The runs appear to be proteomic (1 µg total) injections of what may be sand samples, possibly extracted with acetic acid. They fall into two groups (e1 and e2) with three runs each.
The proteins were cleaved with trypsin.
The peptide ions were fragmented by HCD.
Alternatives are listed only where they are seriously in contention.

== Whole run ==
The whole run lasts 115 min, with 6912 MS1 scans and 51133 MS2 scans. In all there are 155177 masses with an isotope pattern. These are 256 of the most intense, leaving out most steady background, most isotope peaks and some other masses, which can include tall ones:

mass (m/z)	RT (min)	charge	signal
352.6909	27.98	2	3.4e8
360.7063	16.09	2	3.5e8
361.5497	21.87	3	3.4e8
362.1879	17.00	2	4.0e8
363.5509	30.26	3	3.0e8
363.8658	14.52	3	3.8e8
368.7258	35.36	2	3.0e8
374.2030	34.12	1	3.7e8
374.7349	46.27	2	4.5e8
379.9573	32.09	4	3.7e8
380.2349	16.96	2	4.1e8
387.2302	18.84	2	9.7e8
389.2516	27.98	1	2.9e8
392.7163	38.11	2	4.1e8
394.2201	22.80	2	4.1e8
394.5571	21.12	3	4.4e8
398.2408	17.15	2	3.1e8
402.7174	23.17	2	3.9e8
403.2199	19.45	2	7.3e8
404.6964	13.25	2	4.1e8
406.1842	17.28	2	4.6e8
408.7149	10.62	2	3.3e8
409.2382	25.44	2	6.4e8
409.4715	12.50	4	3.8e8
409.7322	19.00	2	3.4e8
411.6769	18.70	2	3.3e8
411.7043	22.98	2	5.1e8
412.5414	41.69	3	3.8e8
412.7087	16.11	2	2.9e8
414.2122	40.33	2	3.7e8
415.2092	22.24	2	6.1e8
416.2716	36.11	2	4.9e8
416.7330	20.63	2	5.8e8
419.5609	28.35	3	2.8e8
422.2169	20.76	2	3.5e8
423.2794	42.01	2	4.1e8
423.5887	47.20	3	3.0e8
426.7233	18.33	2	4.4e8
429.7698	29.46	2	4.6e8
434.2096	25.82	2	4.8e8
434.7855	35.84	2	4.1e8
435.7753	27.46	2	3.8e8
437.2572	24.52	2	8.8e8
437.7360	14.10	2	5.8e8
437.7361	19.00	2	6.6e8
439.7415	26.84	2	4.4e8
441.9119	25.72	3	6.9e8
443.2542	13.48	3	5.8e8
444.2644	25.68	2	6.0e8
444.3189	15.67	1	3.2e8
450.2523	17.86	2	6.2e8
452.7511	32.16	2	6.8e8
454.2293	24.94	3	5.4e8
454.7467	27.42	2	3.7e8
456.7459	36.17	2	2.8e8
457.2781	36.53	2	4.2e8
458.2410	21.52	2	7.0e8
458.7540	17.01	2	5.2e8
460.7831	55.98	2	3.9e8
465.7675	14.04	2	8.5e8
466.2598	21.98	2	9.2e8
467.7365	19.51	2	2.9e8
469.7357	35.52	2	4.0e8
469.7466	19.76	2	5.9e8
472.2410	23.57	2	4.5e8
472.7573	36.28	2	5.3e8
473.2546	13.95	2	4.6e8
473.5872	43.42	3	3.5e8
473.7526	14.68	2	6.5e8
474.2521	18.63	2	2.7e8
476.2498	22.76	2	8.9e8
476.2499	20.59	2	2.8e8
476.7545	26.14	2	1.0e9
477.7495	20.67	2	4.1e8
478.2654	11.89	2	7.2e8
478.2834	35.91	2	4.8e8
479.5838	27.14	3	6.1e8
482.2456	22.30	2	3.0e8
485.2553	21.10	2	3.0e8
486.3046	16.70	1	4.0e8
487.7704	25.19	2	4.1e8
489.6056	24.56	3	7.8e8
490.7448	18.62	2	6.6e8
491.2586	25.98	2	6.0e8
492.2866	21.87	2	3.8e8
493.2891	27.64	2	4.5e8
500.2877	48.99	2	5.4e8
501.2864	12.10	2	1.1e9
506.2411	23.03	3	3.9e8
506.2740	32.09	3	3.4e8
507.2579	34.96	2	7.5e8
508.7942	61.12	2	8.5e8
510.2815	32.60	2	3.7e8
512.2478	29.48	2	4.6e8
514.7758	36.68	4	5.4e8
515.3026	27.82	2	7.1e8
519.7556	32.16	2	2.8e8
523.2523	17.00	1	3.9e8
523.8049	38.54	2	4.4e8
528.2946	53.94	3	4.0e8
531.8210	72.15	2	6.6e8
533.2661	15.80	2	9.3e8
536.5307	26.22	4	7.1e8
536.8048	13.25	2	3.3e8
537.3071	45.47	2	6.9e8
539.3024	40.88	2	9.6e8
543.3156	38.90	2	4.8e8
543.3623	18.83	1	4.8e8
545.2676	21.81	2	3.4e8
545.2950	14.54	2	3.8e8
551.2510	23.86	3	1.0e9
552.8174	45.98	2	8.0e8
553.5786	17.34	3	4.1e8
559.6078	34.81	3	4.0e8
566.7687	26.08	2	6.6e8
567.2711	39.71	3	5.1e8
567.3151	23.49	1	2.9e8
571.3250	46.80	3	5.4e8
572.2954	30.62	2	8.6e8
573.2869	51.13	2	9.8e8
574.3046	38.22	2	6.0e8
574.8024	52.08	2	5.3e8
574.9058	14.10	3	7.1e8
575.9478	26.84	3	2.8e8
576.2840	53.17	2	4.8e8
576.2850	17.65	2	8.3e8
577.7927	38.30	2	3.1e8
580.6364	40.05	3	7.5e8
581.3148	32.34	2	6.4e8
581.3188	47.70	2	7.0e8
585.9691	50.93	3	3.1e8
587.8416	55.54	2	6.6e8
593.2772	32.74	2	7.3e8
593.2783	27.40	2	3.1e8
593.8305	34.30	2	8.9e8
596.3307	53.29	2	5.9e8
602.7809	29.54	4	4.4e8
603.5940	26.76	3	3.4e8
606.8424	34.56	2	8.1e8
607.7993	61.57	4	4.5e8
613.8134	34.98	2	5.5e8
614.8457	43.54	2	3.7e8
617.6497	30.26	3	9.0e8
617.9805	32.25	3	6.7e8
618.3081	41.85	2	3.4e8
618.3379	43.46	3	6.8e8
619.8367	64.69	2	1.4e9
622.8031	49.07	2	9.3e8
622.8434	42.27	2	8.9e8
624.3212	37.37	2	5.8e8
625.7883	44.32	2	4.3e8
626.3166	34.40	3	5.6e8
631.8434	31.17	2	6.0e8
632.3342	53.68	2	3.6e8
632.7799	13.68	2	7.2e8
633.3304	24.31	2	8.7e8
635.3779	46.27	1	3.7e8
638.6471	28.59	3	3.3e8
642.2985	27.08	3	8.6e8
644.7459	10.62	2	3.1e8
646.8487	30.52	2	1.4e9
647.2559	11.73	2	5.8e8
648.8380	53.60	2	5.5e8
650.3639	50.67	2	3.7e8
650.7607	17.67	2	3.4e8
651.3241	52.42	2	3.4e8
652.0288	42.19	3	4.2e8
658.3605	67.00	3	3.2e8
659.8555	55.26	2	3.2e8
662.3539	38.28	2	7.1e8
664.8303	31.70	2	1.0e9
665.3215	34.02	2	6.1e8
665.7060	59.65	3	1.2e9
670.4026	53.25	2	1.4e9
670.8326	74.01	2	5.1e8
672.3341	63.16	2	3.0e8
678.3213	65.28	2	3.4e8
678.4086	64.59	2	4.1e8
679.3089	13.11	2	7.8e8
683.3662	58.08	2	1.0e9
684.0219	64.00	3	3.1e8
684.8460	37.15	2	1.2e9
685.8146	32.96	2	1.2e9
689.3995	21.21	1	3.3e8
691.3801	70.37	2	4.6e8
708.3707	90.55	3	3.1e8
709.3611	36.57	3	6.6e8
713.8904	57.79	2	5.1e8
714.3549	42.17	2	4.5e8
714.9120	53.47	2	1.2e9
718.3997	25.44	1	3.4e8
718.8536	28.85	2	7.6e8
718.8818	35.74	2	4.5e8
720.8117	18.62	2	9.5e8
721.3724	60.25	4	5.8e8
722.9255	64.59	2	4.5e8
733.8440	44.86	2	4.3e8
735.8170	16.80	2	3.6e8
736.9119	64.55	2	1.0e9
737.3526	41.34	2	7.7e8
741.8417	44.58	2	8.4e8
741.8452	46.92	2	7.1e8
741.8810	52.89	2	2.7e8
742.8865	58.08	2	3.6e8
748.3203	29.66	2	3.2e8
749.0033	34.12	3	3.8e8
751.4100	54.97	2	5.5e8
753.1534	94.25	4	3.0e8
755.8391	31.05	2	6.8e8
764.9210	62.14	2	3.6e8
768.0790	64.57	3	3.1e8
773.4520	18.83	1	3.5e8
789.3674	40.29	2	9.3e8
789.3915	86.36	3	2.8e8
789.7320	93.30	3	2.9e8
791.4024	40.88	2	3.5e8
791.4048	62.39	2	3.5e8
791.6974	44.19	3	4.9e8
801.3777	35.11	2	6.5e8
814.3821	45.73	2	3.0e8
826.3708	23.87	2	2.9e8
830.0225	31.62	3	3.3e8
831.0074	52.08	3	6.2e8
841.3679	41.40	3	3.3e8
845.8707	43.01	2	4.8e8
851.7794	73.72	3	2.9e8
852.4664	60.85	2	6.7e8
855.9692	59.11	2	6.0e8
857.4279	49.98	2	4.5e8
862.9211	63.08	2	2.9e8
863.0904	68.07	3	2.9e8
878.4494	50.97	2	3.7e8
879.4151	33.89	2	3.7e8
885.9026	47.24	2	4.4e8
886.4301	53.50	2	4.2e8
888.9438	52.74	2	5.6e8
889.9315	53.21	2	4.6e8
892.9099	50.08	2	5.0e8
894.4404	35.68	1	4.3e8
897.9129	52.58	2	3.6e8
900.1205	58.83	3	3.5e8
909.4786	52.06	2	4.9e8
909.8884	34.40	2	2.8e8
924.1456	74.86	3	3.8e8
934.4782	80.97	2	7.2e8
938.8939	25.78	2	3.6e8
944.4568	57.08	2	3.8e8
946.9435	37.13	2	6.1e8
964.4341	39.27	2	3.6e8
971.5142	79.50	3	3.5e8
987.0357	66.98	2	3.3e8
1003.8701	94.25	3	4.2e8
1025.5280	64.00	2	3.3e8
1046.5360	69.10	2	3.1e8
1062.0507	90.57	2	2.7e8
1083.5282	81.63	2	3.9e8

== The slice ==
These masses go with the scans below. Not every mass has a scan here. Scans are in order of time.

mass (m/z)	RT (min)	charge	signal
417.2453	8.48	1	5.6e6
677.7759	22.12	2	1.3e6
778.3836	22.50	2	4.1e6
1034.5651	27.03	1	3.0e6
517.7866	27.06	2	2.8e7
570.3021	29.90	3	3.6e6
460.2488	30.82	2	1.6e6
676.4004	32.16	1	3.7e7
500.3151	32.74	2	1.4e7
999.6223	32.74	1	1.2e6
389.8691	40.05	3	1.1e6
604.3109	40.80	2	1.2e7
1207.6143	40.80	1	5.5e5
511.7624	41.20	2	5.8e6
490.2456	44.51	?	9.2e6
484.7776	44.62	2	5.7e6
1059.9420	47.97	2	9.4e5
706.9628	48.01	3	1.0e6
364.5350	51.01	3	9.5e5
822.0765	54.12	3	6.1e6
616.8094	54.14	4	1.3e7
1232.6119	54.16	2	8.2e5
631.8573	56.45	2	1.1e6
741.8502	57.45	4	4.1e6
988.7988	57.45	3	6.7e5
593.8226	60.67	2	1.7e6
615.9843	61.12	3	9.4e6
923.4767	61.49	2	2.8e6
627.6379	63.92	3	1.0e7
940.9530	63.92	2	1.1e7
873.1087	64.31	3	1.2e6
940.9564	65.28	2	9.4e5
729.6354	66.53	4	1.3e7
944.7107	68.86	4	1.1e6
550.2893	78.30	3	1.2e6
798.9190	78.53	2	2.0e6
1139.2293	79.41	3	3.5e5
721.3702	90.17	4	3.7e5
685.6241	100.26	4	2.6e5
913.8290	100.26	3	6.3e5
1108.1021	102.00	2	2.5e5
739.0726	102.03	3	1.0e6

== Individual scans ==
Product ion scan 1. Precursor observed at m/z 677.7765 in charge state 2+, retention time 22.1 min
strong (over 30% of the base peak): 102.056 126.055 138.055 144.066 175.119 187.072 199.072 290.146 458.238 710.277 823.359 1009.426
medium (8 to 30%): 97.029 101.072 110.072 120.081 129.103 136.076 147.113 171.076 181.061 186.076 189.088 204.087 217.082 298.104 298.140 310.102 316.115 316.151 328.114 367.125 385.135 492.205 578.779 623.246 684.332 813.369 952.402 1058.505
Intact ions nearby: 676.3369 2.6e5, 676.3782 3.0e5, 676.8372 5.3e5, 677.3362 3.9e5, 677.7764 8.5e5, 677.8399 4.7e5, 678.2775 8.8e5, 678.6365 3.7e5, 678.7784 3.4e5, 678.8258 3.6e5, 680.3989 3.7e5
Possible sequences:
1. ESEGELSMSDDR (99%)
Peak assignments: 175.119 y_1 +R, 290.146 y_2 +D, 492.205 y_4 +SD, 623.246 y_5 +M, 710.277 y_6 +S, 823.359 y_7 +L, 952.402 y_8 +E, 1009.426 y_9 +G, 217.082 b_2 +ES, 199.072 b_2-H2O, 328.114 b_3-H2O, 385.135 b_4-H2O, 102.056 a_1, 189.088 a_2, 187.072 internal EG, 298.104 internal EGE-H2O, 316.115 internal EGE

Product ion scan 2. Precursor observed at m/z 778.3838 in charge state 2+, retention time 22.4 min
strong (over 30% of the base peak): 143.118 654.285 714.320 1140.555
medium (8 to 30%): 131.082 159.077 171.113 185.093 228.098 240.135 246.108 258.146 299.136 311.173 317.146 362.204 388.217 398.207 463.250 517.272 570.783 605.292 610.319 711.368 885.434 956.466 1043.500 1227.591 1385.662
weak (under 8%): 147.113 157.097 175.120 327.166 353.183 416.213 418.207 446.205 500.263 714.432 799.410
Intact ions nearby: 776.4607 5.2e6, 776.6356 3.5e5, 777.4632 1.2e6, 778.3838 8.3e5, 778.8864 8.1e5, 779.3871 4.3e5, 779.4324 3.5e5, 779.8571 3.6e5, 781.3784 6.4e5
Possible sequences:
1. AVSASPSASSTFTGGTK (99%)
Peak assignments: 147.113 y_1 +K, 362.204 y_4 +GGT, 463.250 y_5 +T, 610.319 y_6 +F, 711.368 y_7 +T, 885.434 y_9 +SS, 956.466 y_10 +A, 1043.500 y_11 +S, 1140.555 y_12 +P, 570.783 y_12 2+, 1227.591 y_13 +S, 1385.662 y_15 +SA, 171.113 b_2 +AV, 258.146 b_3 +S, 416.213 b_5 +AS, 605.292 y_13-H2O 2+, 240.135 b_3-H2O, 311.173 b_4-H2O, 398.207 b_5-H2O, 143.118 a_2, 388.217 a_5, 131.082 internal SA-CO, 157.097 internal SP-CO, 159.077 internal SA, 185.093 internal SP, 228.098 internal SAS-H2O, 246.108 internal SAS, 317.146 internal TGGT

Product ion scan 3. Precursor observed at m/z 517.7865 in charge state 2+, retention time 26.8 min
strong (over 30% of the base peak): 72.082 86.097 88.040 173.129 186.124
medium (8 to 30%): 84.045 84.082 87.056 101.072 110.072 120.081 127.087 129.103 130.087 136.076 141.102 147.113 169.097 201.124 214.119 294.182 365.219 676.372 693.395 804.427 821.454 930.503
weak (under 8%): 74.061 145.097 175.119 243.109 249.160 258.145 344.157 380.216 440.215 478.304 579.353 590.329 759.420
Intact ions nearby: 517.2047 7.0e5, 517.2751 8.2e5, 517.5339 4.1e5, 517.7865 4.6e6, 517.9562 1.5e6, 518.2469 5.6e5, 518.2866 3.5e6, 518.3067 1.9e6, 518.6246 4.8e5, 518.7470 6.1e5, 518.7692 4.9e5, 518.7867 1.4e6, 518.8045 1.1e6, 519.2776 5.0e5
Possible sequences:
1. NVQNTIAFK (99%)
Peak assignments: 147.113 y_1 +K, 294.182 y_2 +F, 365.219 y_3 +A, 478.304 y_4 +I, 579.353 y_5 +T, 693.395 y_6 +N, 821.454 y_7 +Q, 214.119 b_2 +NV, 129.103 y_1-H2O, 130.087 y_1-NH3, 676.372 y_6-NH3, 804.427 y_7-NH3, 87.056 a_1, 186.124 a_2, 243.109 internal QN, 344.157 internal QNT, 72.082 Imm-V, 74.061 Imm-T, 84.045 Imm-Q-NH3, 84.082 Imm-K-NH3, 86.097 Imm-L/I, 101.072 Imm-Q, 120.081 Imm-F

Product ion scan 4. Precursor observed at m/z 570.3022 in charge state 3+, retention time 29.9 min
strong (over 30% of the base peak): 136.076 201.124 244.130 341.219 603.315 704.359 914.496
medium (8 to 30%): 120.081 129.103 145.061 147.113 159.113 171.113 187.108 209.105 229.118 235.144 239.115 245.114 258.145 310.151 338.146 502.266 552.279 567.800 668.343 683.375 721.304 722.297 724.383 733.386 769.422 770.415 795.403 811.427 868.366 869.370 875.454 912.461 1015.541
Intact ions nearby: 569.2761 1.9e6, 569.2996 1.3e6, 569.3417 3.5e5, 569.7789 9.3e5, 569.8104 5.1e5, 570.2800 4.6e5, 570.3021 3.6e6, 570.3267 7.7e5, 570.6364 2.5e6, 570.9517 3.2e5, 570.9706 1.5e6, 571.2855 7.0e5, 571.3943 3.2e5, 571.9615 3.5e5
Possible sequences:
1. SGVLEAHTPITTTRPE (99%)
Peak assignments: 245.114 y_2 +PE, 502.266 y_4 +TR, 603.315 y_5 +T, 704.359 y_6 +T, 914.496 y_8 +PI, 1015.541 y_9 +T, 733.386 y_13 2+, 811.427 y_15 2+ +GV, 145.061 b_2 +SG, 244.130 b_3 +V, 795.403 b_8, 567.800 y_10-H2O 2+, 724.383 b_14-NH3 2+, 209.105 internal AH, 239.115 internal HT, 310.151 internal AHT, 338.146 internal EAH

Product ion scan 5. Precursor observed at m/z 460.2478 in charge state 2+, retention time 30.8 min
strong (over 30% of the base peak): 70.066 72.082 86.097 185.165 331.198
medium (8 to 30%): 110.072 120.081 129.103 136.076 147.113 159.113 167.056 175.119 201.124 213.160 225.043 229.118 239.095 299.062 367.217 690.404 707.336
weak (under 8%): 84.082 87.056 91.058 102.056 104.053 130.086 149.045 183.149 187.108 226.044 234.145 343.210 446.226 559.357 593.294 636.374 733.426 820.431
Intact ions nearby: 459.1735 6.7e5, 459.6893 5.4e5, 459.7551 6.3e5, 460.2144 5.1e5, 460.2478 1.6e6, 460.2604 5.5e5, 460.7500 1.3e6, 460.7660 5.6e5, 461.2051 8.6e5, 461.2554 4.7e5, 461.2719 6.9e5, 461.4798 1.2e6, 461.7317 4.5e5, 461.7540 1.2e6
Possible sequences:
1. VLNFDPSK (99%)
Peak assignments: 147.113 y_1 +K, 234.145 y_2 +S, 331.198 y_3 +P, 446.226 y_4 +D, 593.294 y_5 +F, 707.336 y_6 +N, 213.160 b_2 +VL, 129.103 y_1-H2O, 130.086 y_1-NH3, 185.165 a_2, 70.066 Imm-P, 72.082 Imm-V, 84.082 Imm-K-NH3, 86.097 Imm-L/I, 87.056 Imm-N, 120.081 Imm-F

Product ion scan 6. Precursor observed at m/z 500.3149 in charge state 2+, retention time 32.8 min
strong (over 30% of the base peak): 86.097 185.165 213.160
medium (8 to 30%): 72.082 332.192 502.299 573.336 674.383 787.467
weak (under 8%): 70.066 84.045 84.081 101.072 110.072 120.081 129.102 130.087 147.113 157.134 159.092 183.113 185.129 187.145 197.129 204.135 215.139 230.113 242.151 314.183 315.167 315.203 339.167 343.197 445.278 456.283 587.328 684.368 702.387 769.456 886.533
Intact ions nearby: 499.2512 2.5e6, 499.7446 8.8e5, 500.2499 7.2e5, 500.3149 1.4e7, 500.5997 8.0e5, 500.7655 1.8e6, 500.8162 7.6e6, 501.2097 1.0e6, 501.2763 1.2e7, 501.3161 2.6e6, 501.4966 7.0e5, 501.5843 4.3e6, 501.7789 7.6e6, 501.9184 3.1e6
Possible sequences:
1. IVLTAGLQGK (99%)
Peak assignments: 147.113 y_1 +K, 204.135 y_2 +G, 332.192 y_3 +Q, 445.278 y_4 +L, 502.299 y_5 +G, 573.336 y_6 +A, 674.383 y_7 +T, 787.467 y_8 +L, 886.533 y_9 +V, 213.160 b_2 +IV, 129.102 y_1-H2O, 130.087 y_1-NH3, 314.183 y_3-H2O, 315.167 y_3-NH3, 769.456 y_8-H2O, 185.165 a_2, 187.145 internal LT-CO, 197.129 internal LT-H2O, 215.139 internal LT, 230.113 internal TAG, 242.151 internal LQ, 343.197 internal LTAG, 72.082 Imm-V, 84.045 Imm-Q-NH3, 84.081 Imm-K-NH3, 86.097 Imm-L/I, 101.072 Imm-Q

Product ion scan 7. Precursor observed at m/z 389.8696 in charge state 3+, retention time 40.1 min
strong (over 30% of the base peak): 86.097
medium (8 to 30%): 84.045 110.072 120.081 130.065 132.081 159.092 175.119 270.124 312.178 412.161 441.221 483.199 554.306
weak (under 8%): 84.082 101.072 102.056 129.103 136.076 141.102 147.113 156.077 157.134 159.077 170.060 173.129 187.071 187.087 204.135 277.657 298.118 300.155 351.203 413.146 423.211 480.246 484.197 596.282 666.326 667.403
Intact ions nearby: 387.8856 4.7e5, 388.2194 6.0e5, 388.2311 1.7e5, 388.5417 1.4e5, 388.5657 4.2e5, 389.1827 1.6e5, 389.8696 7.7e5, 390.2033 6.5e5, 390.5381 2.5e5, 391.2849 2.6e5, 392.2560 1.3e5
Possible sequences:
1. QWDALLEHR (99%)
Peak assignments: 175.119 y_1 +R, 312.178 y_2 +H, 441.221 y_3 +E, 554.306 y_4 +L, 277.657 y_4 2+, 423.211 y_3-H2O, 298.118 b_2-NH3, 412.161 b_3-H2O, 413.146 b_3-NH3, 483.199 b_4-H2O, 596.282 b_5-H2O, 101.072 a_1, 159.077 internal DA-CO, 187.071 internal DA, 300.155 internal DAL, 84.045 Imm-E-H2O, 86.097 Imm-L/I, 102.056 Imm-E, 110.072 Imm-H, 159.092 Imm-W

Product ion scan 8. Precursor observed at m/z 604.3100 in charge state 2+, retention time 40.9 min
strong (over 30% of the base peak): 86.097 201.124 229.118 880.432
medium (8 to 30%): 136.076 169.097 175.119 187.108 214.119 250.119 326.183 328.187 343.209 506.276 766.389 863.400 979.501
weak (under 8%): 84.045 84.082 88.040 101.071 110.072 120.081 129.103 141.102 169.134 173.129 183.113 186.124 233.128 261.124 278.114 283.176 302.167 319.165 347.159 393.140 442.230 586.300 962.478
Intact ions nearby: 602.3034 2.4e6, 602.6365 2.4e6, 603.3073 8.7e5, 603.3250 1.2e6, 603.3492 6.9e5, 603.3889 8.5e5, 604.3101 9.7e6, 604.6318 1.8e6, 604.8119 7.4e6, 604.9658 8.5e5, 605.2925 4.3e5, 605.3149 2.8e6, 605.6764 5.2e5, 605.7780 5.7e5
Possible sequences:
1. DLVNYPYPAR (99%)
Peak assignments: 175.119 y_1 +R, 343.209 y_3 +PA, 506.276 y_4 +Y, 302.167 y_5 2+ +P, 766.389 y_6 +Y, 880.432 y_7 +N, 979.501 y_8 +V, 229.118 b_2 +DL, 328.187 b_3 +V, 442.230 b_4 +N, 326.183 y_3-NH3, 586.300 y_5-NH3, 863.400 y_7-NH3, 88.040 a_1, 201.124 a_2, 141.102 internal PA-CO, 169.097 internal PA, 186.124 internal VN-CO, 214.119 internal VN, 233.128 internal YP-CO, 250.119 internal NY-CO, 261.124 internal YP, 278.114 internal NY, 86.097 Imm-L/I, 136.076 Imm-Y

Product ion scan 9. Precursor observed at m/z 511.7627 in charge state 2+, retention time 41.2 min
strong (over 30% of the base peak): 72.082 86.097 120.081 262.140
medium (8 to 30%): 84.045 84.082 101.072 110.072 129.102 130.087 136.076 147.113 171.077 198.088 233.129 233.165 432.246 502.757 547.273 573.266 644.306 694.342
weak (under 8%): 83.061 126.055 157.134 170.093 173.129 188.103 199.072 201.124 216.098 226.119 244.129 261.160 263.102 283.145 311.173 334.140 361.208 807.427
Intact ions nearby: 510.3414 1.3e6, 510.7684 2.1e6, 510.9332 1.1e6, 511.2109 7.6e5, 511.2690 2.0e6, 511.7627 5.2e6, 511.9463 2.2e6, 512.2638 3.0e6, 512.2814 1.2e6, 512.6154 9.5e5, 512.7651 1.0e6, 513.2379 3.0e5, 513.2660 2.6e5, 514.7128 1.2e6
Possible sequences:
1. QSLFDAVDK (99%)
Peak assignments: 147.113 y_1 +K, 262.140 y_2 +D, 361.208 y_3 +V, 432.246 y_4 +A, 547.273 y_5 +D, 694.342 y_6 +F, 807.427 y_7 +L, 216.098 b_2 +QS, 129.102 y_1-H2O, 130.087 y_1-NH3, 244.129 y_2-H2O, 198.088 b_2-H2O, 199.072 b_2-NH3, 311.173 b_3-H2O, 573.266 b_5-H2O, 644.306 b_6-H2O, 101.072 a_1, 188.103 a_2, 502.757 precursor-H2O 2+, 173.129 internal SL-CO, 201.124 internal SL, 233.165 internal LF-CO, 261.160 internal LF, 263.102 internal FD, 334.140 internal FDA, 72.082 Imm-V, 84.045 Imm-Q-NH3, 84.082 Imm-K-NH3, 86.097 Imm-L/I, 120.081 Imm-F

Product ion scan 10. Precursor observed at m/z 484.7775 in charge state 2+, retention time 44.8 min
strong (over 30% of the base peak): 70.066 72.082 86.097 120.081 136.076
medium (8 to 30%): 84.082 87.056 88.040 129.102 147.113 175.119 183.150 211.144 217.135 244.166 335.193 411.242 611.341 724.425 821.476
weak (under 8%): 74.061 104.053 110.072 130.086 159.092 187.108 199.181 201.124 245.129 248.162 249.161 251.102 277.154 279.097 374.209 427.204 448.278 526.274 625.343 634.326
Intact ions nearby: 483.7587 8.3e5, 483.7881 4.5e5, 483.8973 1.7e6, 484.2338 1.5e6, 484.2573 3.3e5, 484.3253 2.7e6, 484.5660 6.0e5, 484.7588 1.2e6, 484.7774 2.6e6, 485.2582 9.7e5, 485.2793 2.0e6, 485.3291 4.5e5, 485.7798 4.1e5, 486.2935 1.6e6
Possible sequences:
1. FPLYLSTK (99%)
Peak assignments: 147.113 y_1 +K, 248.162 y_2 +T, 335.193 y_3 +S, 448.278 y_4 +L, 611.341 y_5 +Y, 724.425 y_6 +L, 821.476 y_7 +P, 411.242 y_7 2+, 245.129 b_2 +FP, 129.102 y_1-H2O, 130.086 y_1-NH3, 217.135 a_2, 183.150 internal PL-CO, 201.124 internal LS, 211.144 internal PL, 249.161 internal LY-CO, 277.154 internal LY, 374.209 internal PLY, 70.066 Imm-P, 74.061 Imm-T, 84.082 Imm-K-NH3, 86.097 Imm-L/I, 120.081 Imm-F, 136.076 Imm-Y

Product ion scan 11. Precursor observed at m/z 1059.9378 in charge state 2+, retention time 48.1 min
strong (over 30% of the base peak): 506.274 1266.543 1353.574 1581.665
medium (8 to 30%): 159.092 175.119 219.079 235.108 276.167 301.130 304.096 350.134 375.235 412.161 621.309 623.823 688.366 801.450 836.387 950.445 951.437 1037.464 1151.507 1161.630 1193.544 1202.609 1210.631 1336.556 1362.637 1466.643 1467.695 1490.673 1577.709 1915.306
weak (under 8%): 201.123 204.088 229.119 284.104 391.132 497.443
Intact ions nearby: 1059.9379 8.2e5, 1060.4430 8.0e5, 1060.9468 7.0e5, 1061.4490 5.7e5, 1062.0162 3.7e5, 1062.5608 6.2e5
Possible sequences:
1. GDMSFDISDNSNTNDMVTR (99%)
Peak assignments: 175.119 y_1 +R, 276.167 y_2 +T, 375.235 y_3 +V, 506.274 y_4 +M, 621.309 y_5 +D, 836.387 y_7 +TN, 950.445 y_8 +N, 1037.464 y_9 +S, 1151.507 y_10 +N, 1266.543 y_11 +D, 1353.574 y_12 +S, 1466.643 y_13 +I, 1581.665 y_14 +D, 304.096 b_3 +GDM, 391.132 b_4 +S, 1336.556 y_12-NH3, 201.123 internal IS, 219.079 internal MS, 229.119 internal DI, 235.108 internal SF, 350.134 internal SFD

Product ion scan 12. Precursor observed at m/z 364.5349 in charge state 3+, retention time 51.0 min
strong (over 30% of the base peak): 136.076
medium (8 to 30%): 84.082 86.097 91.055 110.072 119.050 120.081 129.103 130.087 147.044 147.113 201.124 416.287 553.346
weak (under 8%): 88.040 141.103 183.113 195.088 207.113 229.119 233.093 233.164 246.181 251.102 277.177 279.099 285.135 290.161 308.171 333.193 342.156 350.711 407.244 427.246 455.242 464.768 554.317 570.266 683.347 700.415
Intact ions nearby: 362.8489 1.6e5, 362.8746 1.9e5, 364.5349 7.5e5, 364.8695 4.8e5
Possible sequences:
1. YDLFHGLVK (99%)
Peak assignments: 147.113 y_1 +K, 246.181 y_2 +V, 416.287 y_4 +GL, 553.346 y_5 +H, 277.177 y_5 2+, 700.415 y_6 +F, 350.711 y_6 2+, 464.768 y_8 2+ +DL, 279.099 b_2 +YD, 129.103 y_1-H2O, 130.087 y_1-NH3, 251.102 a_2, 195.088 internal HG, 201.124 internal DL-CO, 229.119 internal DL, 285.135 internal FH, 308.171 internal HGL, 342.156 internal FHG, 407.244 internal HGLV, 455.242 internal LFHG, 84.082 Imm-K-NH3, 86.097 Imm-L/I, 88.040 Imm-D, 110.072 Imm-H, 120.081 Imm-F, 136.076 Imm-Y

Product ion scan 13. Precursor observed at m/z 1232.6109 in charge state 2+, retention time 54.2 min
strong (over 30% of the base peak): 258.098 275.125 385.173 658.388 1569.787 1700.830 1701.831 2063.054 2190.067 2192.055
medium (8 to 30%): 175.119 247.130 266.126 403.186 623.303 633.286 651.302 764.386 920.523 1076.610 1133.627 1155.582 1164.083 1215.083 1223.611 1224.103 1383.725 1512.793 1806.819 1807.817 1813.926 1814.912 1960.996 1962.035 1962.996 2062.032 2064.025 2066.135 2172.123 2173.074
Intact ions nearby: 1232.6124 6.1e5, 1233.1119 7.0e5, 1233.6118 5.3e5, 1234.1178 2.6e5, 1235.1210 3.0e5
Possible sequences:
1. HHQTFIMGESYGGVYVPTLTAR (99%)
Peak assignments: 175.119 y_1 +R, 658.388 y_6, 920.523 y_8 +YV, 1076.610 y_10 +GV, 1133.627 y_11 +G, 1383.725 y_13 +SY, 1512.793 y_14 +E, 1569.787 y_15 +G, 1700.830 y_16 +M, 1813.926 y_17 +I, 1960.996 y_18 +F, 2062.032 y_19 +T, 2190.067 y_20 +Q, 1164.083 y_21 2+ +H, 275.125 b_2 +HH, 403.186 b_3 +Q, 651.302 b_5 +TF, 764.386 b_6 +I, 1806.819 b_16, 2173.074 y_20-NH3, 1155.582 y_21-NH3 2+, 385.173 b_3-H2O, 633.286 b_5-H2O, 247.130 a_2, 623.303 a_5, 1223.611 precursor-H2O 2+, 1224.103 precursor-NH3 2+, 266.126 internal HQ, 1701.831 y_16 isotope, 1807.817 b_16 isotope

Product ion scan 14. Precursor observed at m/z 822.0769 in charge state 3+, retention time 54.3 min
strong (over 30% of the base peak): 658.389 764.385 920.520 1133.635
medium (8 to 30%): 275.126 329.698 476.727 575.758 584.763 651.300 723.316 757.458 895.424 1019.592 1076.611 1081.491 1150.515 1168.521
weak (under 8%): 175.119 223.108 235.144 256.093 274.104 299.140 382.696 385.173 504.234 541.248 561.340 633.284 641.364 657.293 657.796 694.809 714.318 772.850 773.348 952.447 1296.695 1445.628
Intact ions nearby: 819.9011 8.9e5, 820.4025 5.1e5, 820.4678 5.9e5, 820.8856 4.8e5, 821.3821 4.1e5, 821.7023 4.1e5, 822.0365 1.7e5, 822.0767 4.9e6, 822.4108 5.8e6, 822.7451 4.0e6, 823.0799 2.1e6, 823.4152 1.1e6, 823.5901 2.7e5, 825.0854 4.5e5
Same neutral mass as scan 13, in a different charge state and at about the same time. The peaks in common include that scan's b_2, b_5, b_6, y_1, y_6, y_8, y_10 and y_11.
Possible sequences:
1. HHQTFIMGESYGGVYVPTLTAR (99%)
Peak assignments: 175.119 y_1 +R, 561.340 y_5, 658.389 y_6 +P, 329.698 y_6 2+, 757.458 y_7 +V, 920.520 y_8 +Y, 1019.592 y_9 +V, 1076.611 y_10 +G, 1133.635 y_11 +G, 1296.695 y_12 +Y, 275.126 b_2 +HH, 504.234 b_4 +QT, 651.300 b_5 +F, 764.385 b_6 +I, 382.696 b_6 2+, 895.424 b_7 +M, 952.447 b_8 +G, 476.727 b_8 2+, 1081.491 b_9 +E, 541.248 b_9 2+, 1168.521 b_10 +S, 584.763 b_10 2+, 694.809 b_12 2+ +YG, 1445.628 b_13 +G, 723.316 b_13 2+, 772.850 b_14 2+ +V, 641.364 y_6-NH3, 385.173 b_3-H2O, 633.284 b_5-H2O, 1150.515 b_10-H2O, 575.758 b_10-H2O 2+, 657.293 b_11-H2O 2+, 714.318 b_13-H2O 2+, 256.093 internal GES-H2O, 274.104 internal GES, 657.796 b_11-H2O 2+ isotope, 773.348 b_14 2+ isotope

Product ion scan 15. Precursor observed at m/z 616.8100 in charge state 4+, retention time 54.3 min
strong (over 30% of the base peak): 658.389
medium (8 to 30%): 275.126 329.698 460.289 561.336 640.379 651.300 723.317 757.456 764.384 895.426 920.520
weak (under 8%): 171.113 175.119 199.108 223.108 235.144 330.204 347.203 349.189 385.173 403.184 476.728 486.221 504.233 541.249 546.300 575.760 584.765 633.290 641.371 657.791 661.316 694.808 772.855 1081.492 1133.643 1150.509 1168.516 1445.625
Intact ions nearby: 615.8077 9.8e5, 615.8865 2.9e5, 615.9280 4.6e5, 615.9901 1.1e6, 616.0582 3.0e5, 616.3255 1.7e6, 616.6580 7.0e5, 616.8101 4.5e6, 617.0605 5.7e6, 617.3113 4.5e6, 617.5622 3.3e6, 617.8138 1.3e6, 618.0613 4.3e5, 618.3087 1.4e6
The same neutral mass as scan 14, at another charge and at about the same time. Shared peaks include scan 14's b_14 2+, y_1, y_5, y_6, y_6 2+, y_7, y_8 and y_11.
Possible sequences:
1. HHQTFIMGESYGGVYVPTLTAR (99%)
Peak assignments: 175.119 y_1 +R, 347.203 y_3 +TA, 460.289 y_4 +L, 561.336 y_5 +T, 658.389 y_6 +P, 329.698 y_6 2+, 757.456 y_7 +V, 920.520 y_8 +Y, 1133.643 y_11 +GGV, 275.126 b_2 +HH, 403.184 b_3 +Q, 504.233 b_4 +T, 651.300 b_5 +F, 764.384 b_6 +I, 895.426 b_7 +M, 476.728 b_8 2+ +G, 1081.492 b_9 +E, 541.249 b_9 2+, 1168.516 b_10 +S, 584.765 b_10 2+, 694.808 b_12 2+ +YG, 1445.625 b_13 +G, 723.317 b_13 2+, 772.855 b_14 2+ +V, 640.379 y_6-H2O, 385.173 b_3-H2O, 486.221 b_4-H2O, 633.290 b_5-H2O, 1150.509 b_10-H2O, 575.760 b_10-H2O 2+, 171.113 internal PT-CO, 199.108 internal PT

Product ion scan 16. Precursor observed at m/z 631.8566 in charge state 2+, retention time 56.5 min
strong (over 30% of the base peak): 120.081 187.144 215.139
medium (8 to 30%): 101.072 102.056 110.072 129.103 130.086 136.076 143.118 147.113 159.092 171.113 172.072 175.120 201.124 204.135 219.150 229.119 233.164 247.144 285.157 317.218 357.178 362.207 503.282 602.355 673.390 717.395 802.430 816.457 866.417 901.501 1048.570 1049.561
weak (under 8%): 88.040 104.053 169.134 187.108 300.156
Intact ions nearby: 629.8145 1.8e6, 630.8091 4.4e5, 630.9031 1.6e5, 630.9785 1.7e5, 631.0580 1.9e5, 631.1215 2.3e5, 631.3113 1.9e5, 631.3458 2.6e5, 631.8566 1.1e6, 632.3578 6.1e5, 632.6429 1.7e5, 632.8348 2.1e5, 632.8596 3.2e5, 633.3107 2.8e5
Possible sequences:
1. TLFVEAVGEIGK (99%)
Peak assignments: 147.113 y_1 +K, 204.135 y_2 +G, 317.218 y_3 +I, 503.282 y_5 +GE, 602.355 y_6 +V, 673.390 y_7 +A, 802.430 y_8 +E, 901.501 y_9 +V, 1048.570 y_10 +F, 215.139 b_2 +TL, 362.207 b_3 +F, 129.103 y_1-H2O, 130.086 y_1-NH3, 187.108 y_2-NH3, 187.144 a_2, 143.118 internal AV-CO, 171.113 internal AV, 201.124 internal VE-CO, 219.150 internal FV-CO, 229.119 internal VE, 247.144 internal FV, 300.156 internal VEA, 357.178 internal EAVG, 102.056 Imm-E, 120.081 Imm-F

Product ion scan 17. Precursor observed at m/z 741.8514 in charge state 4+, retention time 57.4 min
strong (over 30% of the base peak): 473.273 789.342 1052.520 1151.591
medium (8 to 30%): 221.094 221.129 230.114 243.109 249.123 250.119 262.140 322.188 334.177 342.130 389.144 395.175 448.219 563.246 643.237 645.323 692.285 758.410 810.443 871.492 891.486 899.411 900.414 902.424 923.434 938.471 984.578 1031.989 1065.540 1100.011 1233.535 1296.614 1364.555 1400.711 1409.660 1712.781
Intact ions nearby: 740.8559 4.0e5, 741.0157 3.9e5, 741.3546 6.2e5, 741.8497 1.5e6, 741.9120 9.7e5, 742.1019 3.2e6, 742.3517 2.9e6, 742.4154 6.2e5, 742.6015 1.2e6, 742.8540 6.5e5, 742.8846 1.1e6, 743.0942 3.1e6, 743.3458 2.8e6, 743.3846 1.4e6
Possible sequences:
1. FTQNYLDGSVKPHLMSEDIPEDWDK (90%)
Peak assignments: 262.140 y_2 +DK, 448.219 y_3 +W, 563.246 y_4 +D, 692.285 y_5 +E, 789.342 y_6 +P, 395.175 y_6 2+, 902.424 y_7 +I, 1233.535 y_10 +SED, 1364.555 y_11 +M, 249.123 b_2 +FT, 1031.989 b_18 2+, 221.129 a_2, 342.130 internal PED, 643.237 internal PEDWD

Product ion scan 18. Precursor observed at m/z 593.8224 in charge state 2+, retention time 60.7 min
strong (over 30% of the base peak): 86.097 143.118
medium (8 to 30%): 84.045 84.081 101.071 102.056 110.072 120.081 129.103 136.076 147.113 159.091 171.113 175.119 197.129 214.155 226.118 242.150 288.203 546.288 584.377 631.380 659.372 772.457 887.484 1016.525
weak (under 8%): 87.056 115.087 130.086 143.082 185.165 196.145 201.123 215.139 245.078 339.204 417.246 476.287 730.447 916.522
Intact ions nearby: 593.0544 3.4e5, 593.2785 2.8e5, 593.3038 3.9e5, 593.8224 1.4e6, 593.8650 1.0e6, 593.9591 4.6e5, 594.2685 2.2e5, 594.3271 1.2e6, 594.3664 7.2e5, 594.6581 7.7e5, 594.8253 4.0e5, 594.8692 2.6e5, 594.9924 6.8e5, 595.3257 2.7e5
Possible sequences:
1. AVEDLLEEIR (99%)
Peak assignments: 175.119 y_1 +R, 288.203 y_2 +I, 417.246 y_3 +E, 546.288 y_4 +E, 659.372 y_5 +L, 772.457 y_6 +L, 887.484 y_7 +D, 1016.525 y_8 +E, 171.113 b_2 +AV, 143.118 a_2, 245.078 internal ED, 84.045 Imm-E-H2O, 86.097 Imm-L/I, 102.056 Imm-E

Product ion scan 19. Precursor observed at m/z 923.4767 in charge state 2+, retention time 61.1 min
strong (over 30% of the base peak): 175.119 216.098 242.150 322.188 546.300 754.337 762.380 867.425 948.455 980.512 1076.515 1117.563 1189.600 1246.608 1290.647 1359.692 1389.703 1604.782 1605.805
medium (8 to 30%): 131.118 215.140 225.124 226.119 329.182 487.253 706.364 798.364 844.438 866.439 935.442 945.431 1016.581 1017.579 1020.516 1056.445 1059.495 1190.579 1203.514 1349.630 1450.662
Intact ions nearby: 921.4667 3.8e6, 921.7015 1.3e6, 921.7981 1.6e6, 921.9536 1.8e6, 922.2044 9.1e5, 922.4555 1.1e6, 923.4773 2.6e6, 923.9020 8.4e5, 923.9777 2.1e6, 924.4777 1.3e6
Possible sequences:
1. ASSQLLEHLISSEEFR (99%)
Peak assignments: 175.119 y_1 +R, 322.188 y_2 +F, 754.337 y_6, 867.425 y_7 +I, 980.512 y_8 +L, 1117.563 y_9 +H, 1246.608 y_10 +E, 1359.692 y_11 +L, 844.438 y_14 2+ +SQL, 487.253 b_5, 866.439 b_8 +LEH
Likely also present: LQSQVTLQWTDGNTVR/2 at m/z 923.48, with 242.150 b_2, 329.182 b_3, 546.300 y_5, 762.380 y_7, 948.455 y_8, 1076.515 y_9, 1189.600 y_10, 1290.647 y_11

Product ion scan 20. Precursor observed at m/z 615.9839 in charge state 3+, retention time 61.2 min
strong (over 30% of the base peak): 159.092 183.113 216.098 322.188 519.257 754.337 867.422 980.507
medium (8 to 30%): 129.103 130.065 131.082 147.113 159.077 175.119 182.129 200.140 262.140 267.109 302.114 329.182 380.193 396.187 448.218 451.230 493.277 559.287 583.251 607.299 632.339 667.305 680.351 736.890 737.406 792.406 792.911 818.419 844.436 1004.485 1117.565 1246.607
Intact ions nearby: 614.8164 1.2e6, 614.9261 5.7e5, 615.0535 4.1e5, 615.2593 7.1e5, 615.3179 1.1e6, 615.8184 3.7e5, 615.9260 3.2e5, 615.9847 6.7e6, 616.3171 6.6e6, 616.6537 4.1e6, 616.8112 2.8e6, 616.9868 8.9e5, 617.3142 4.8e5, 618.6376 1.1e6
Same neutral mass as scan 19, at another charge and at about the same time. Recurring here: that scan's y_1, y_2, y_6, y_7, y_8, y_9, y_10 and y_14 2+.
Possible sequences:
1. ASSQLLEHLISSEEFR (99%)
Peak assignments: 175.119 y_1 +R, 322.188 y_2 +F, 451.230 y_3 +E, 667.305 y_5 +SE, 754.337 y_6 +S, 867.422 y_7 +I, 980.507 y_8 +L, 1117.565 y_9 +H, 559.287 y_9 2+, 1246.607 y_10 +E, 680.351 y_11 2+ +L, 736.890 y_12 2+ +L, 844.436 y_14 2+ +SQ, 159.077 b_2 +AS, 792.406 y_13-NH3 2+, 131.082 a_2, 216.098 internal SQ, 267.109 internal EH, 329.182 internal SQL, 380.193 internal LEH, 493.277 internal LLEH, 792.911 y_13-NH3 2+ isotope

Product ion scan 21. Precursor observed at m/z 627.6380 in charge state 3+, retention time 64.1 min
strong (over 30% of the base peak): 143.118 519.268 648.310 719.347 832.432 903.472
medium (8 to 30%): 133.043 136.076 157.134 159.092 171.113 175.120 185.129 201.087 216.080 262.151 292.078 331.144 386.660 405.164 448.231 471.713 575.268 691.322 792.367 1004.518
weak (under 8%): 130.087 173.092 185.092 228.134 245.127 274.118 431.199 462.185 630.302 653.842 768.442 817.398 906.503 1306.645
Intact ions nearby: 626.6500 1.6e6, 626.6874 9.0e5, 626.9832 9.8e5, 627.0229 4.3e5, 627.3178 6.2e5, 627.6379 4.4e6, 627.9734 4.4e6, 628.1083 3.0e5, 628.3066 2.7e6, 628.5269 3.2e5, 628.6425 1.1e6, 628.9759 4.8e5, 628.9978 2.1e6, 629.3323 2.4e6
Possible sequences:
1. AVC[Carbamidomethyl]MLSNTTAIAEAWSR (99%)
Peak assignments: 175.120 y_1 +R, 262.151 y_2 +S, 448.231 y_3 +W, 519.268 y_4 +A, 648.310 y_5 +E, 719.347 y_6 +A, 832.432 y_7 +I, 903.472 y_8 +A, 1004.518 y_9 +T, 1306.645 y_12 +SNT, 171.113 b_2 +AV, 331.144 b_3 +C[Carbamidomethyl], 462.185 b_4 +M, 575.268 b_5 +L, 245.127 y_2-NH3, 630.302 y_5-H2O, 143.118 a_2, 157.134 internal AI-CO, 173.092 internal TA, 185.129 internal AI, 201.087 internal AE, 274.118 internal WS, 292.078 internal C[Carbamidomethyl]M, 405.164 internal C[Carbamidomethyl]ML, 133.043 Imm-C(cam), 159.092 Imm-W

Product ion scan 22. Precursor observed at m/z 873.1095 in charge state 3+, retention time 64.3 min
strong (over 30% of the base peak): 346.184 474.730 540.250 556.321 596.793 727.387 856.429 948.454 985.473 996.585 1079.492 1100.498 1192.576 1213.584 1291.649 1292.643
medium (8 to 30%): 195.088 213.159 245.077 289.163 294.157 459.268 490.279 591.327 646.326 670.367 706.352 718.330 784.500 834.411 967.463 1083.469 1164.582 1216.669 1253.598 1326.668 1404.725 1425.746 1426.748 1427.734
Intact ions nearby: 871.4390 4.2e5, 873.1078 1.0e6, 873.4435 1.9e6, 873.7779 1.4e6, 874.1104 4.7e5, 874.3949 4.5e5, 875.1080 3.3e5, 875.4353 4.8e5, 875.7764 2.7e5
Possible sequences:
1. HGVPVTDQNMIVLLDEEGNPLGNR (99%)
Peak assignments: 289.163 y_2 +NR, 346.184 y_3 +G, 459.268 y_4 +L, 556.321 y_5 +P, 670.367 y_6 +N, 727.387 y_7 +G, 856.429 y_8 +E, 985.473 y_9 +E, 1100.498 y_10 +D, 1213.584 y_11 +L, 1326.668 y_12 +L, 1425.746 y_13 +V, 195.088 b_2 +HG, 294.157 b_3 +V, 490.279 b_5 +PV, 591.327 b_6 +T, 706.352 b_7 +D, 834.411 b_8 +Q, 948.454 b_9 +N, 474.730 b_9 2+, 1079.492 b_10 +M, 540.250 b_10 2+, 1192.576 b_11 +I, 596.793 b_11 2+, 1291.649 b_12 +V, 646.326 b_12 2+, 1404.725 b_13 +L, 967.463 y_9-H2O, 1083.469 y_10-NH3, 1164.582 a_11, 213.159 internal IV, 245.077 internal DE, 1292.643 b_12 isotope, 1426.748 y_13 isotope

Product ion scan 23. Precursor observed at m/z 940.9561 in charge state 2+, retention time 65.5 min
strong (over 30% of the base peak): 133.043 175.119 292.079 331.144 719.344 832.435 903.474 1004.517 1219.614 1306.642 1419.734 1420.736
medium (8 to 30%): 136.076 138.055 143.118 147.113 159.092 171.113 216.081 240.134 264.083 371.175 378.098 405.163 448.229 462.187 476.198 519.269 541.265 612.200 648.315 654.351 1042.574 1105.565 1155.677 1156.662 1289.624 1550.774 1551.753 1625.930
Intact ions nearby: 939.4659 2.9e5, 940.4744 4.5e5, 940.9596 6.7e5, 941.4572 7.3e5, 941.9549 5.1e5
Same neutral mass as scan 21, in a different charge state. Shared peaks include that scan's y_3, y_4, y_5, y_6, y_7, y_8, y_9 and y_12.
Possible sequences:
1. AVC[Carbamidomethyl]MLSNTTAIAEAWSR (99%)
Peak assignments: 175.119 y_1 +R, 448.229 y_3 +WS, 519.269 y_4 +A, 648.315 y_5 +E, 719.344 y_6 +A, 832.435 y_7 +I, 903.474 y_8 +A, 1004.517 y_9 +T, 1105.565 y_10 +T, 1219.614 y_11 +N, 1306.642 y_12 +S, 1419.734 y_13 +L, 1550.774 y_14 +M, 171.113 b_2 +AV, 331.144 b_3 +C[Carbamidomethyl], 462.187 b_4 +M, 1289.624 y_12-NH3, 143.118 a_2, 264.083 internal C[Carbamidomethyl]M-CO, 292.079 internal C[Carbamidomethyl]M, 405.163 internal C[Carbamidomethyl]ML, 133.043 Imm-C(cam), 159.092 Imm-W, 1420.736 y_13 isotope

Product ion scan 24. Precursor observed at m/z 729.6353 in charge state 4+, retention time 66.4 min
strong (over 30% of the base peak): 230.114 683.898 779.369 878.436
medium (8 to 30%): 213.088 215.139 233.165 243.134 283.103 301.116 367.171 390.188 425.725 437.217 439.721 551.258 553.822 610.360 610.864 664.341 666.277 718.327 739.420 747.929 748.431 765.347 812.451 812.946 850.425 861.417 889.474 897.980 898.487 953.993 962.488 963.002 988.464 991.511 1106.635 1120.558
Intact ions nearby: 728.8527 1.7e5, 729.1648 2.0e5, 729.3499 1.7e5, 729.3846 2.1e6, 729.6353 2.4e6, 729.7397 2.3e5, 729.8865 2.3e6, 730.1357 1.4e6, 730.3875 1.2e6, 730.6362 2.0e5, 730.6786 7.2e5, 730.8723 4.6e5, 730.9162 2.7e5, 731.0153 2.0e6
Possible sequences: unassigned

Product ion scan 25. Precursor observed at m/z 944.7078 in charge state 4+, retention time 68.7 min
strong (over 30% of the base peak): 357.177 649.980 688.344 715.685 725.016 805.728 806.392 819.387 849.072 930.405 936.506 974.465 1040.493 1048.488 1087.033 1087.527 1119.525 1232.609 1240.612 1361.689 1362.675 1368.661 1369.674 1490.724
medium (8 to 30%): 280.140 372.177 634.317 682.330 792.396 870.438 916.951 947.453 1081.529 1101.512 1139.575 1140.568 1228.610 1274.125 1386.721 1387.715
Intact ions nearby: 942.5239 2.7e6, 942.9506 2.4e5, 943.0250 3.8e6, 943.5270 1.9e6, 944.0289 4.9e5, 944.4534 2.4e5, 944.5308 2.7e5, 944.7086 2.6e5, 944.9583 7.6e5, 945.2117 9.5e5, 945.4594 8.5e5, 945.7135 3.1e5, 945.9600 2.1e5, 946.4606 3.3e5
Possible sequences:
1. HAAINLGDDKPEYHGTIDPQIEELATQWDELEK (90%)
Peak assignments: 819.387 y_6, 947.453 y_7 +Q, 1048.488 y_8 +T, 1119.525 y_9 +A, 1232.609 y_10 +L, 1490.724 y_12 +EE, 280.140 b_3 +HAA, 792.396 b_8, 916.951 b_17 2+, 974.465 b_18 2+ +D, 649.980 b_18 3+, 682.330 b_19 3+ +P, 1087.033 b_20 2+ +Q, 725.016 b_20 3+, 805.728 b_22 3+ +IE, 930.405 y_7-NH3, 1101.512 y_9-H2O, 372.177 internal IEE

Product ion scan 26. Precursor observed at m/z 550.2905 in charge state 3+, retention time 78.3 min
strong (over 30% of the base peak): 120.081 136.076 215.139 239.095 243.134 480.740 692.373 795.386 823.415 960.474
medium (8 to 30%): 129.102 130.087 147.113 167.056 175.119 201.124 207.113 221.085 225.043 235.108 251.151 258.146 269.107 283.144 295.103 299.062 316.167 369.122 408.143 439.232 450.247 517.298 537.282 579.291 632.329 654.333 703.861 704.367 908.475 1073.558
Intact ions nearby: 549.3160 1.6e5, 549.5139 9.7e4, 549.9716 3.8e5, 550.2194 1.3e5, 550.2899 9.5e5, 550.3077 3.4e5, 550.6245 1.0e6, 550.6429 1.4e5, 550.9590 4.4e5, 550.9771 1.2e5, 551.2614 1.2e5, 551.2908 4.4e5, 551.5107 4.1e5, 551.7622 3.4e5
Possible sequences:
1. LEVSFIHMLEQFR (99%)
Peak assignments: 175.119 y_1 +R, 450.247 y_3 +QF, 579.291 y_4 +E, 692.373 y_5 +L, 823.415 y_6 +M, 960.474 y_7 +H, 480.740 y_7 2+, 1073.558 y_8 +I, 537.282 y_8 2+, 654.333 y_10 2+ +SF, 703.861 y_11 2+ +V, 243.134 b_2 +LE, 215.139 a_2, 207.113 internal SF-CO, 235.108 internal SF, 251.151 internal IH, 269.107 internal HM, 120.081 Imm-F, 704.367 y_11 2+ isotope

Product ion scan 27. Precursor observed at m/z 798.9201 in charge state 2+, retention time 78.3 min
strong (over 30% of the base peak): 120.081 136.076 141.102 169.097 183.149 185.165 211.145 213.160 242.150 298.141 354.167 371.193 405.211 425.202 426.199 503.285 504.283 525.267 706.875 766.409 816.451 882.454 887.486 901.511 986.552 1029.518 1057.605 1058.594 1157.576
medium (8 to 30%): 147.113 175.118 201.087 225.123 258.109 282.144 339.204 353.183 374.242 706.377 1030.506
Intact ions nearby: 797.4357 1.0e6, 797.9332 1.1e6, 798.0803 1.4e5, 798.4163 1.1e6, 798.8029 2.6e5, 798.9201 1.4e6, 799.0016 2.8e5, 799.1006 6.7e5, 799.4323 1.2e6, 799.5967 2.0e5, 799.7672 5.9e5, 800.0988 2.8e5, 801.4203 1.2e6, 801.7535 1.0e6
Possible sequences:
1. IDPIQFSTSVWFR isolated at M+1 (90%)
Peak assignments: 175.118 y_1 +R, 882.454 y_7, 1029.518 y_8 +F, 1157.576 y_9 +Q, 120.081 Imm-F

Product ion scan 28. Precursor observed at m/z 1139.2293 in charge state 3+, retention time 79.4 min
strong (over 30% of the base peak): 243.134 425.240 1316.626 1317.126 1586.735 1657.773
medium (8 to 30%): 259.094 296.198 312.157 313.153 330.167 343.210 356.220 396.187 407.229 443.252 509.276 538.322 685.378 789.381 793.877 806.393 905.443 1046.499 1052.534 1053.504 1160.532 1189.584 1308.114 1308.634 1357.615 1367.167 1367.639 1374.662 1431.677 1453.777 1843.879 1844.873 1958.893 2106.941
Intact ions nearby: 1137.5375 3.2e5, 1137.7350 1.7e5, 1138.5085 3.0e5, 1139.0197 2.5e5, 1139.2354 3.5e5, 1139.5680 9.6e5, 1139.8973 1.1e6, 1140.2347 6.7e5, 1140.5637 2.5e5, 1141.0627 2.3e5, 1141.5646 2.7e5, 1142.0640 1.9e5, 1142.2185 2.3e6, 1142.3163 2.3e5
Possible sequences:
1. EIISIEVPNTTLFDWAPDGQHFVTC[Carbamidomethyl]TTAPR (99%)
Peak assignments: 343.210 y_3 +APR, 806.393 y_7, 905.443 y_8 +V, 1052.534 y_9 +F, 1189.584 y_10 +H, 1374.662 y_12 +GQ, 1586.735 y_14 +PD, 793.877 y_14 2+, 1657.773 y_15 +A, 1843.879 y_16 +W, 1958.893 y_17 +D, 1160.532 y_20 2+ +TLF, 1316.626 y_23 2+ +PNT, 243.134 b_2 +EI, 356.220 b_3 +I, 443.252 b_4 +S, 685.378 b_6 +IE, 1357.615 y_12-NH3, 1308.114 y_23-NH3 2+, 425.240 b_4-H2O, 538.322 b_5-H2O, 312.157 internal SIE-H2O, 313.153 internal PNT, 330.167 internal SIE, 1317.126 y_23 2+ isotope, 1844.873 y_16 isotope

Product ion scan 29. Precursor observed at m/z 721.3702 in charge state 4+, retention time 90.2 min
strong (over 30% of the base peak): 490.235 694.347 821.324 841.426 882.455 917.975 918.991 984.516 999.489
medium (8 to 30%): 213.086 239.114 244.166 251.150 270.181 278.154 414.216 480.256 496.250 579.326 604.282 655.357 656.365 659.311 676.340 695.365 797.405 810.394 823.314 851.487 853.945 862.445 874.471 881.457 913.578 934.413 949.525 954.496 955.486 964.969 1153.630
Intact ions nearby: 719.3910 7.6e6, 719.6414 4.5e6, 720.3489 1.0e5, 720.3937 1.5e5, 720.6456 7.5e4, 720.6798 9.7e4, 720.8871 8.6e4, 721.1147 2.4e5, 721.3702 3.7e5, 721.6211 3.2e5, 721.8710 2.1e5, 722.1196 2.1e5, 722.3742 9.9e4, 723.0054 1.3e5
Possible sequences:
1. HTIQVDFLPYLHELGALIGC[Carbamidomethyl]NPDMK isolated at M+1 (99%)
Peak assignments: 278.154 y_2 +MK, 490.235 y_4 +PD, 604.282 y_5 +N, 821.324 y_7 +GC[Carbamidomethyl], 934.413 y_8 +I, 239.114 b_2 +HT, 480.256 b_4 +IQ, 579.326 b_5 +V, 694.347 b_6 +D, 841.426 b_7 +F, 954.496 b_8 +L, 797.405 b_13 2+, 853.945 b_14 2+ +L, 882.455 b_15 2+ +G, 917.975 b_16 2+ +A, 676.340 b_6-H2O, 655.357 b_11-H2O 2+, 213.086 internal PD, 251.150 internal LH, 414.216 internal YLH

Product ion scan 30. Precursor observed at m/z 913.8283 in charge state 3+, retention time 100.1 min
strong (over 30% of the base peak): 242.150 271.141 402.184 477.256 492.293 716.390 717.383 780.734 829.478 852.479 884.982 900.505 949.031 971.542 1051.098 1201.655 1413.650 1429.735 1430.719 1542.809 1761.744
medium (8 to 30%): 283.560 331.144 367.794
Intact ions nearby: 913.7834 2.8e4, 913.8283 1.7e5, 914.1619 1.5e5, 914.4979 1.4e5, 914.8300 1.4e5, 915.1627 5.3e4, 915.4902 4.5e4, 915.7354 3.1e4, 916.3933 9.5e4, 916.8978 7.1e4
Possible sequences:
1. AAQMAGLTVLQLINDGTAAALSHGIFR (90%)
Peak assignments: 492.293 y_4, 716.390 y_6 +SH, 829.478 y_7 +L, 900.505 y_8 +A, 971.542 y_9 +A, 1429.735 y_14, 1542.809 y_15 +I, 949.031 y_18 2+ +LQL, 271.141 b_3 +AAQ, 402.184 b_4 +M, 242.150 internal LQ, 331.144 internal AQM

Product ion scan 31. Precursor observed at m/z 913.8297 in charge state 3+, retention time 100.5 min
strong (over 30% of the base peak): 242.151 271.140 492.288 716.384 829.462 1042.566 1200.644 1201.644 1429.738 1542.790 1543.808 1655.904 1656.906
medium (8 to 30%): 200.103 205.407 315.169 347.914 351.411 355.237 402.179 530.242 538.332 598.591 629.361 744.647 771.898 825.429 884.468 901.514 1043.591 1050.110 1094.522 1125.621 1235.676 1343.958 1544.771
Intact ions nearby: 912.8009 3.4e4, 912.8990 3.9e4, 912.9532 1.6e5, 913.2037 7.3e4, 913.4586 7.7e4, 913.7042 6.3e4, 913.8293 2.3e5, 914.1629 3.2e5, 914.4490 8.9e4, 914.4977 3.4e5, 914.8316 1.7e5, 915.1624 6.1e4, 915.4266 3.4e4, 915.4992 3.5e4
The same precursor as scan 30 and at about the same time. Shared peaks include that scan's b_3, b_4, y_4, y_6, y_7, y_14 and y_15.
Possible sequences:
1. AAQMAGLTVLQLINDGTAAALSHGIFR (90%)
Peak assignments: 492.288 y_4, 629.361 y_5 +H, 716.384 y_6 +S, 829.462 y_7 +L, 1042.566 y_10 +AAA, 1200.644 y_12 +GT, 1429.738 y_14 +ND, 1542.790 y_15 +I, 771.898 y_15 2+, 1655.904 y_16 +L, 271.140 b_3 +AAQ, 402.179 b_4 +M, 530.242 b_6 +AG, 1125.621 y_11-H2O, 825.429 b_9-H2O, 200.103 internal AQ, 242.151 internal LQ, 1201.644 y_12 isotope, 1656.906 y_16 isotope

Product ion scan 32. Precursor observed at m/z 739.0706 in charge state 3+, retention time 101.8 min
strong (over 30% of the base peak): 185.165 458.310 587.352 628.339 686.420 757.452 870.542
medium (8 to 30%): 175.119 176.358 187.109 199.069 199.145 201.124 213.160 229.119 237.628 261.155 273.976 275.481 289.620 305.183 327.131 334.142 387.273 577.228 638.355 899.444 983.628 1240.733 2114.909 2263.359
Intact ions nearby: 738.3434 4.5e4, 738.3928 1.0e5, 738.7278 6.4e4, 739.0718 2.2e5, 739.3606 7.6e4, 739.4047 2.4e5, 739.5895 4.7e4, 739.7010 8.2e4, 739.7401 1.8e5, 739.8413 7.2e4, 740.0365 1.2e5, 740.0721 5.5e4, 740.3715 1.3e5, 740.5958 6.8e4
Possible sequences:
1. VINETVGDAFADLLAVEAVLR (99%)
Peak assignments: 175.119 y_1 +R, 387.273 y_3 +VL, 458.310 y_4 +A, 587.352 y_5 +E, 686.420 y_6 +V, 757.452 y_7 +A, 870.542 y_8 +L, 983.628 y_9 +L, 213.160 b_2 +VI, 899.444 b_9, 638.355 b_6-H2O, 185.165 a_2, 201.124 internal TV, 229.119 internal DL, 334.142 internal DAF

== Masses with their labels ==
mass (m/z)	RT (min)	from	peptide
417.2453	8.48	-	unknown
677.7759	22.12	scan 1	ESEGELSMSDDR
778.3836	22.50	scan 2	AVSASPSASSTFTGGTK
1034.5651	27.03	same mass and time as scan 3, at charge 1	NVQNTIAFK
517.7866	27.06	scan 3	NVQNTIAFK
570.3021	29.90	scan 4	SGVLEAHTPITTTRPE
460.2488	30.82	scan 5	VLNFDPSK
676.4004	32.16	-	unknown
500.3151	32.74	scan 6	IVLTAGLQGK
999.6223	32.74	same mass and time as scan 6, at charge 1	IVLTAGLQGK
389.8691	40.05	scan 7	QWDALLEHR
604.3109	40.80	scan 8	DLVNYPYPAR
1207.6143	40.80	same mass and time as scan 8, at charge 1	DLVNYPYPAR
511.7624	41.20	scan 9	QSLFDAVDK
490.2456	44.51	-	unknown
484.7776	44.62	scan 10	FPLYLSTK
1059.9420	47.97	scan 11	GDMSFDISDNSNTNDMVTR
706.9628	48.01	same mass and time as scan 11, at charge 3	GDMSFDISDNSNTNDMVTR
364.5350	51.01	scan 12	YDLFHGLVK
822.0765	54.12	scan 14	HHQTFIMGESYGGVYVPTLTAR
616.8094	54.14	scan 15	HHQTFIMGESYGGVYVPTLTAR
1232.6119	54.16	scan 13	HHQTFIMGESYGGVYVPTLTAR
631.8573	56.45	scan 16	TLFVEAVGEIGK
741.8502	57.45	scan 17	FTQNYLDGSVKPHLMSEDIPEDWDK
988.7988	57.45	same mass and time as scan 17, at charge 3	FTQNYLDGSVKPHLMSEDIPEDWDK
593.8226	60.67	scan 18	AVEDLLEEIR
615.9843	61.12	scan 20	ASSQLLEHLISSEEFR
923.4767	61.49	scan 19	ASSQLLEHLISSEEFR
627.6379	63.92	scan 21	AVC[Carbamidomethyl]MLSNTTAIAEAWSR
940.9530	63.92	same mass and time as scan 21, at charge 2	AVC[Carbamidomethyl]MLSNTTAIAEAWSR
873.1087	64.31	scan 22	HGVPVTDQNMIVLLDEEGNPLGNR
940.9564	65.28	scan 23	AVC[Carbamidomethyl]MLSNTTAIAEAWSR
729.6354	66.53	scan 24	unknown
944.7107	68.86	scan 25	HAAINLGDDKPEYHGTIDPQIEELATQWDELEK
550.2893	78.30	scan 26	LEVSFIHMLEQFR
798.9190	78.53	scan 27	IDPIQFSTSVWFR isolated at M+1
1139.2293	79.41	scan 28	EIISIEVPNTTLFDWAPDGQHFVTC[Carbamidomethyl]TTAPR
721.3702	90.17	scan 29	HTIQVDFLPYLHELGALIGC[Carbamidomethyl]NPDMK isolated at M+1
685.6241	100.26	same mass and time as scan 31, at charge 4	AAQMAGLTVLQLINDGTAAALSHGIFR
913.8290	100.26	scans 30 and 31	AAQMAGLTVLQLINDGTAAALSHGIFR
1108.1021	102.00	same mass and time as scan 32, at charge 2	VINETVGDAFADLLAVEAVLR
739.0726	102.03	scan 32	VINETVGDAFADLLAVEAVLR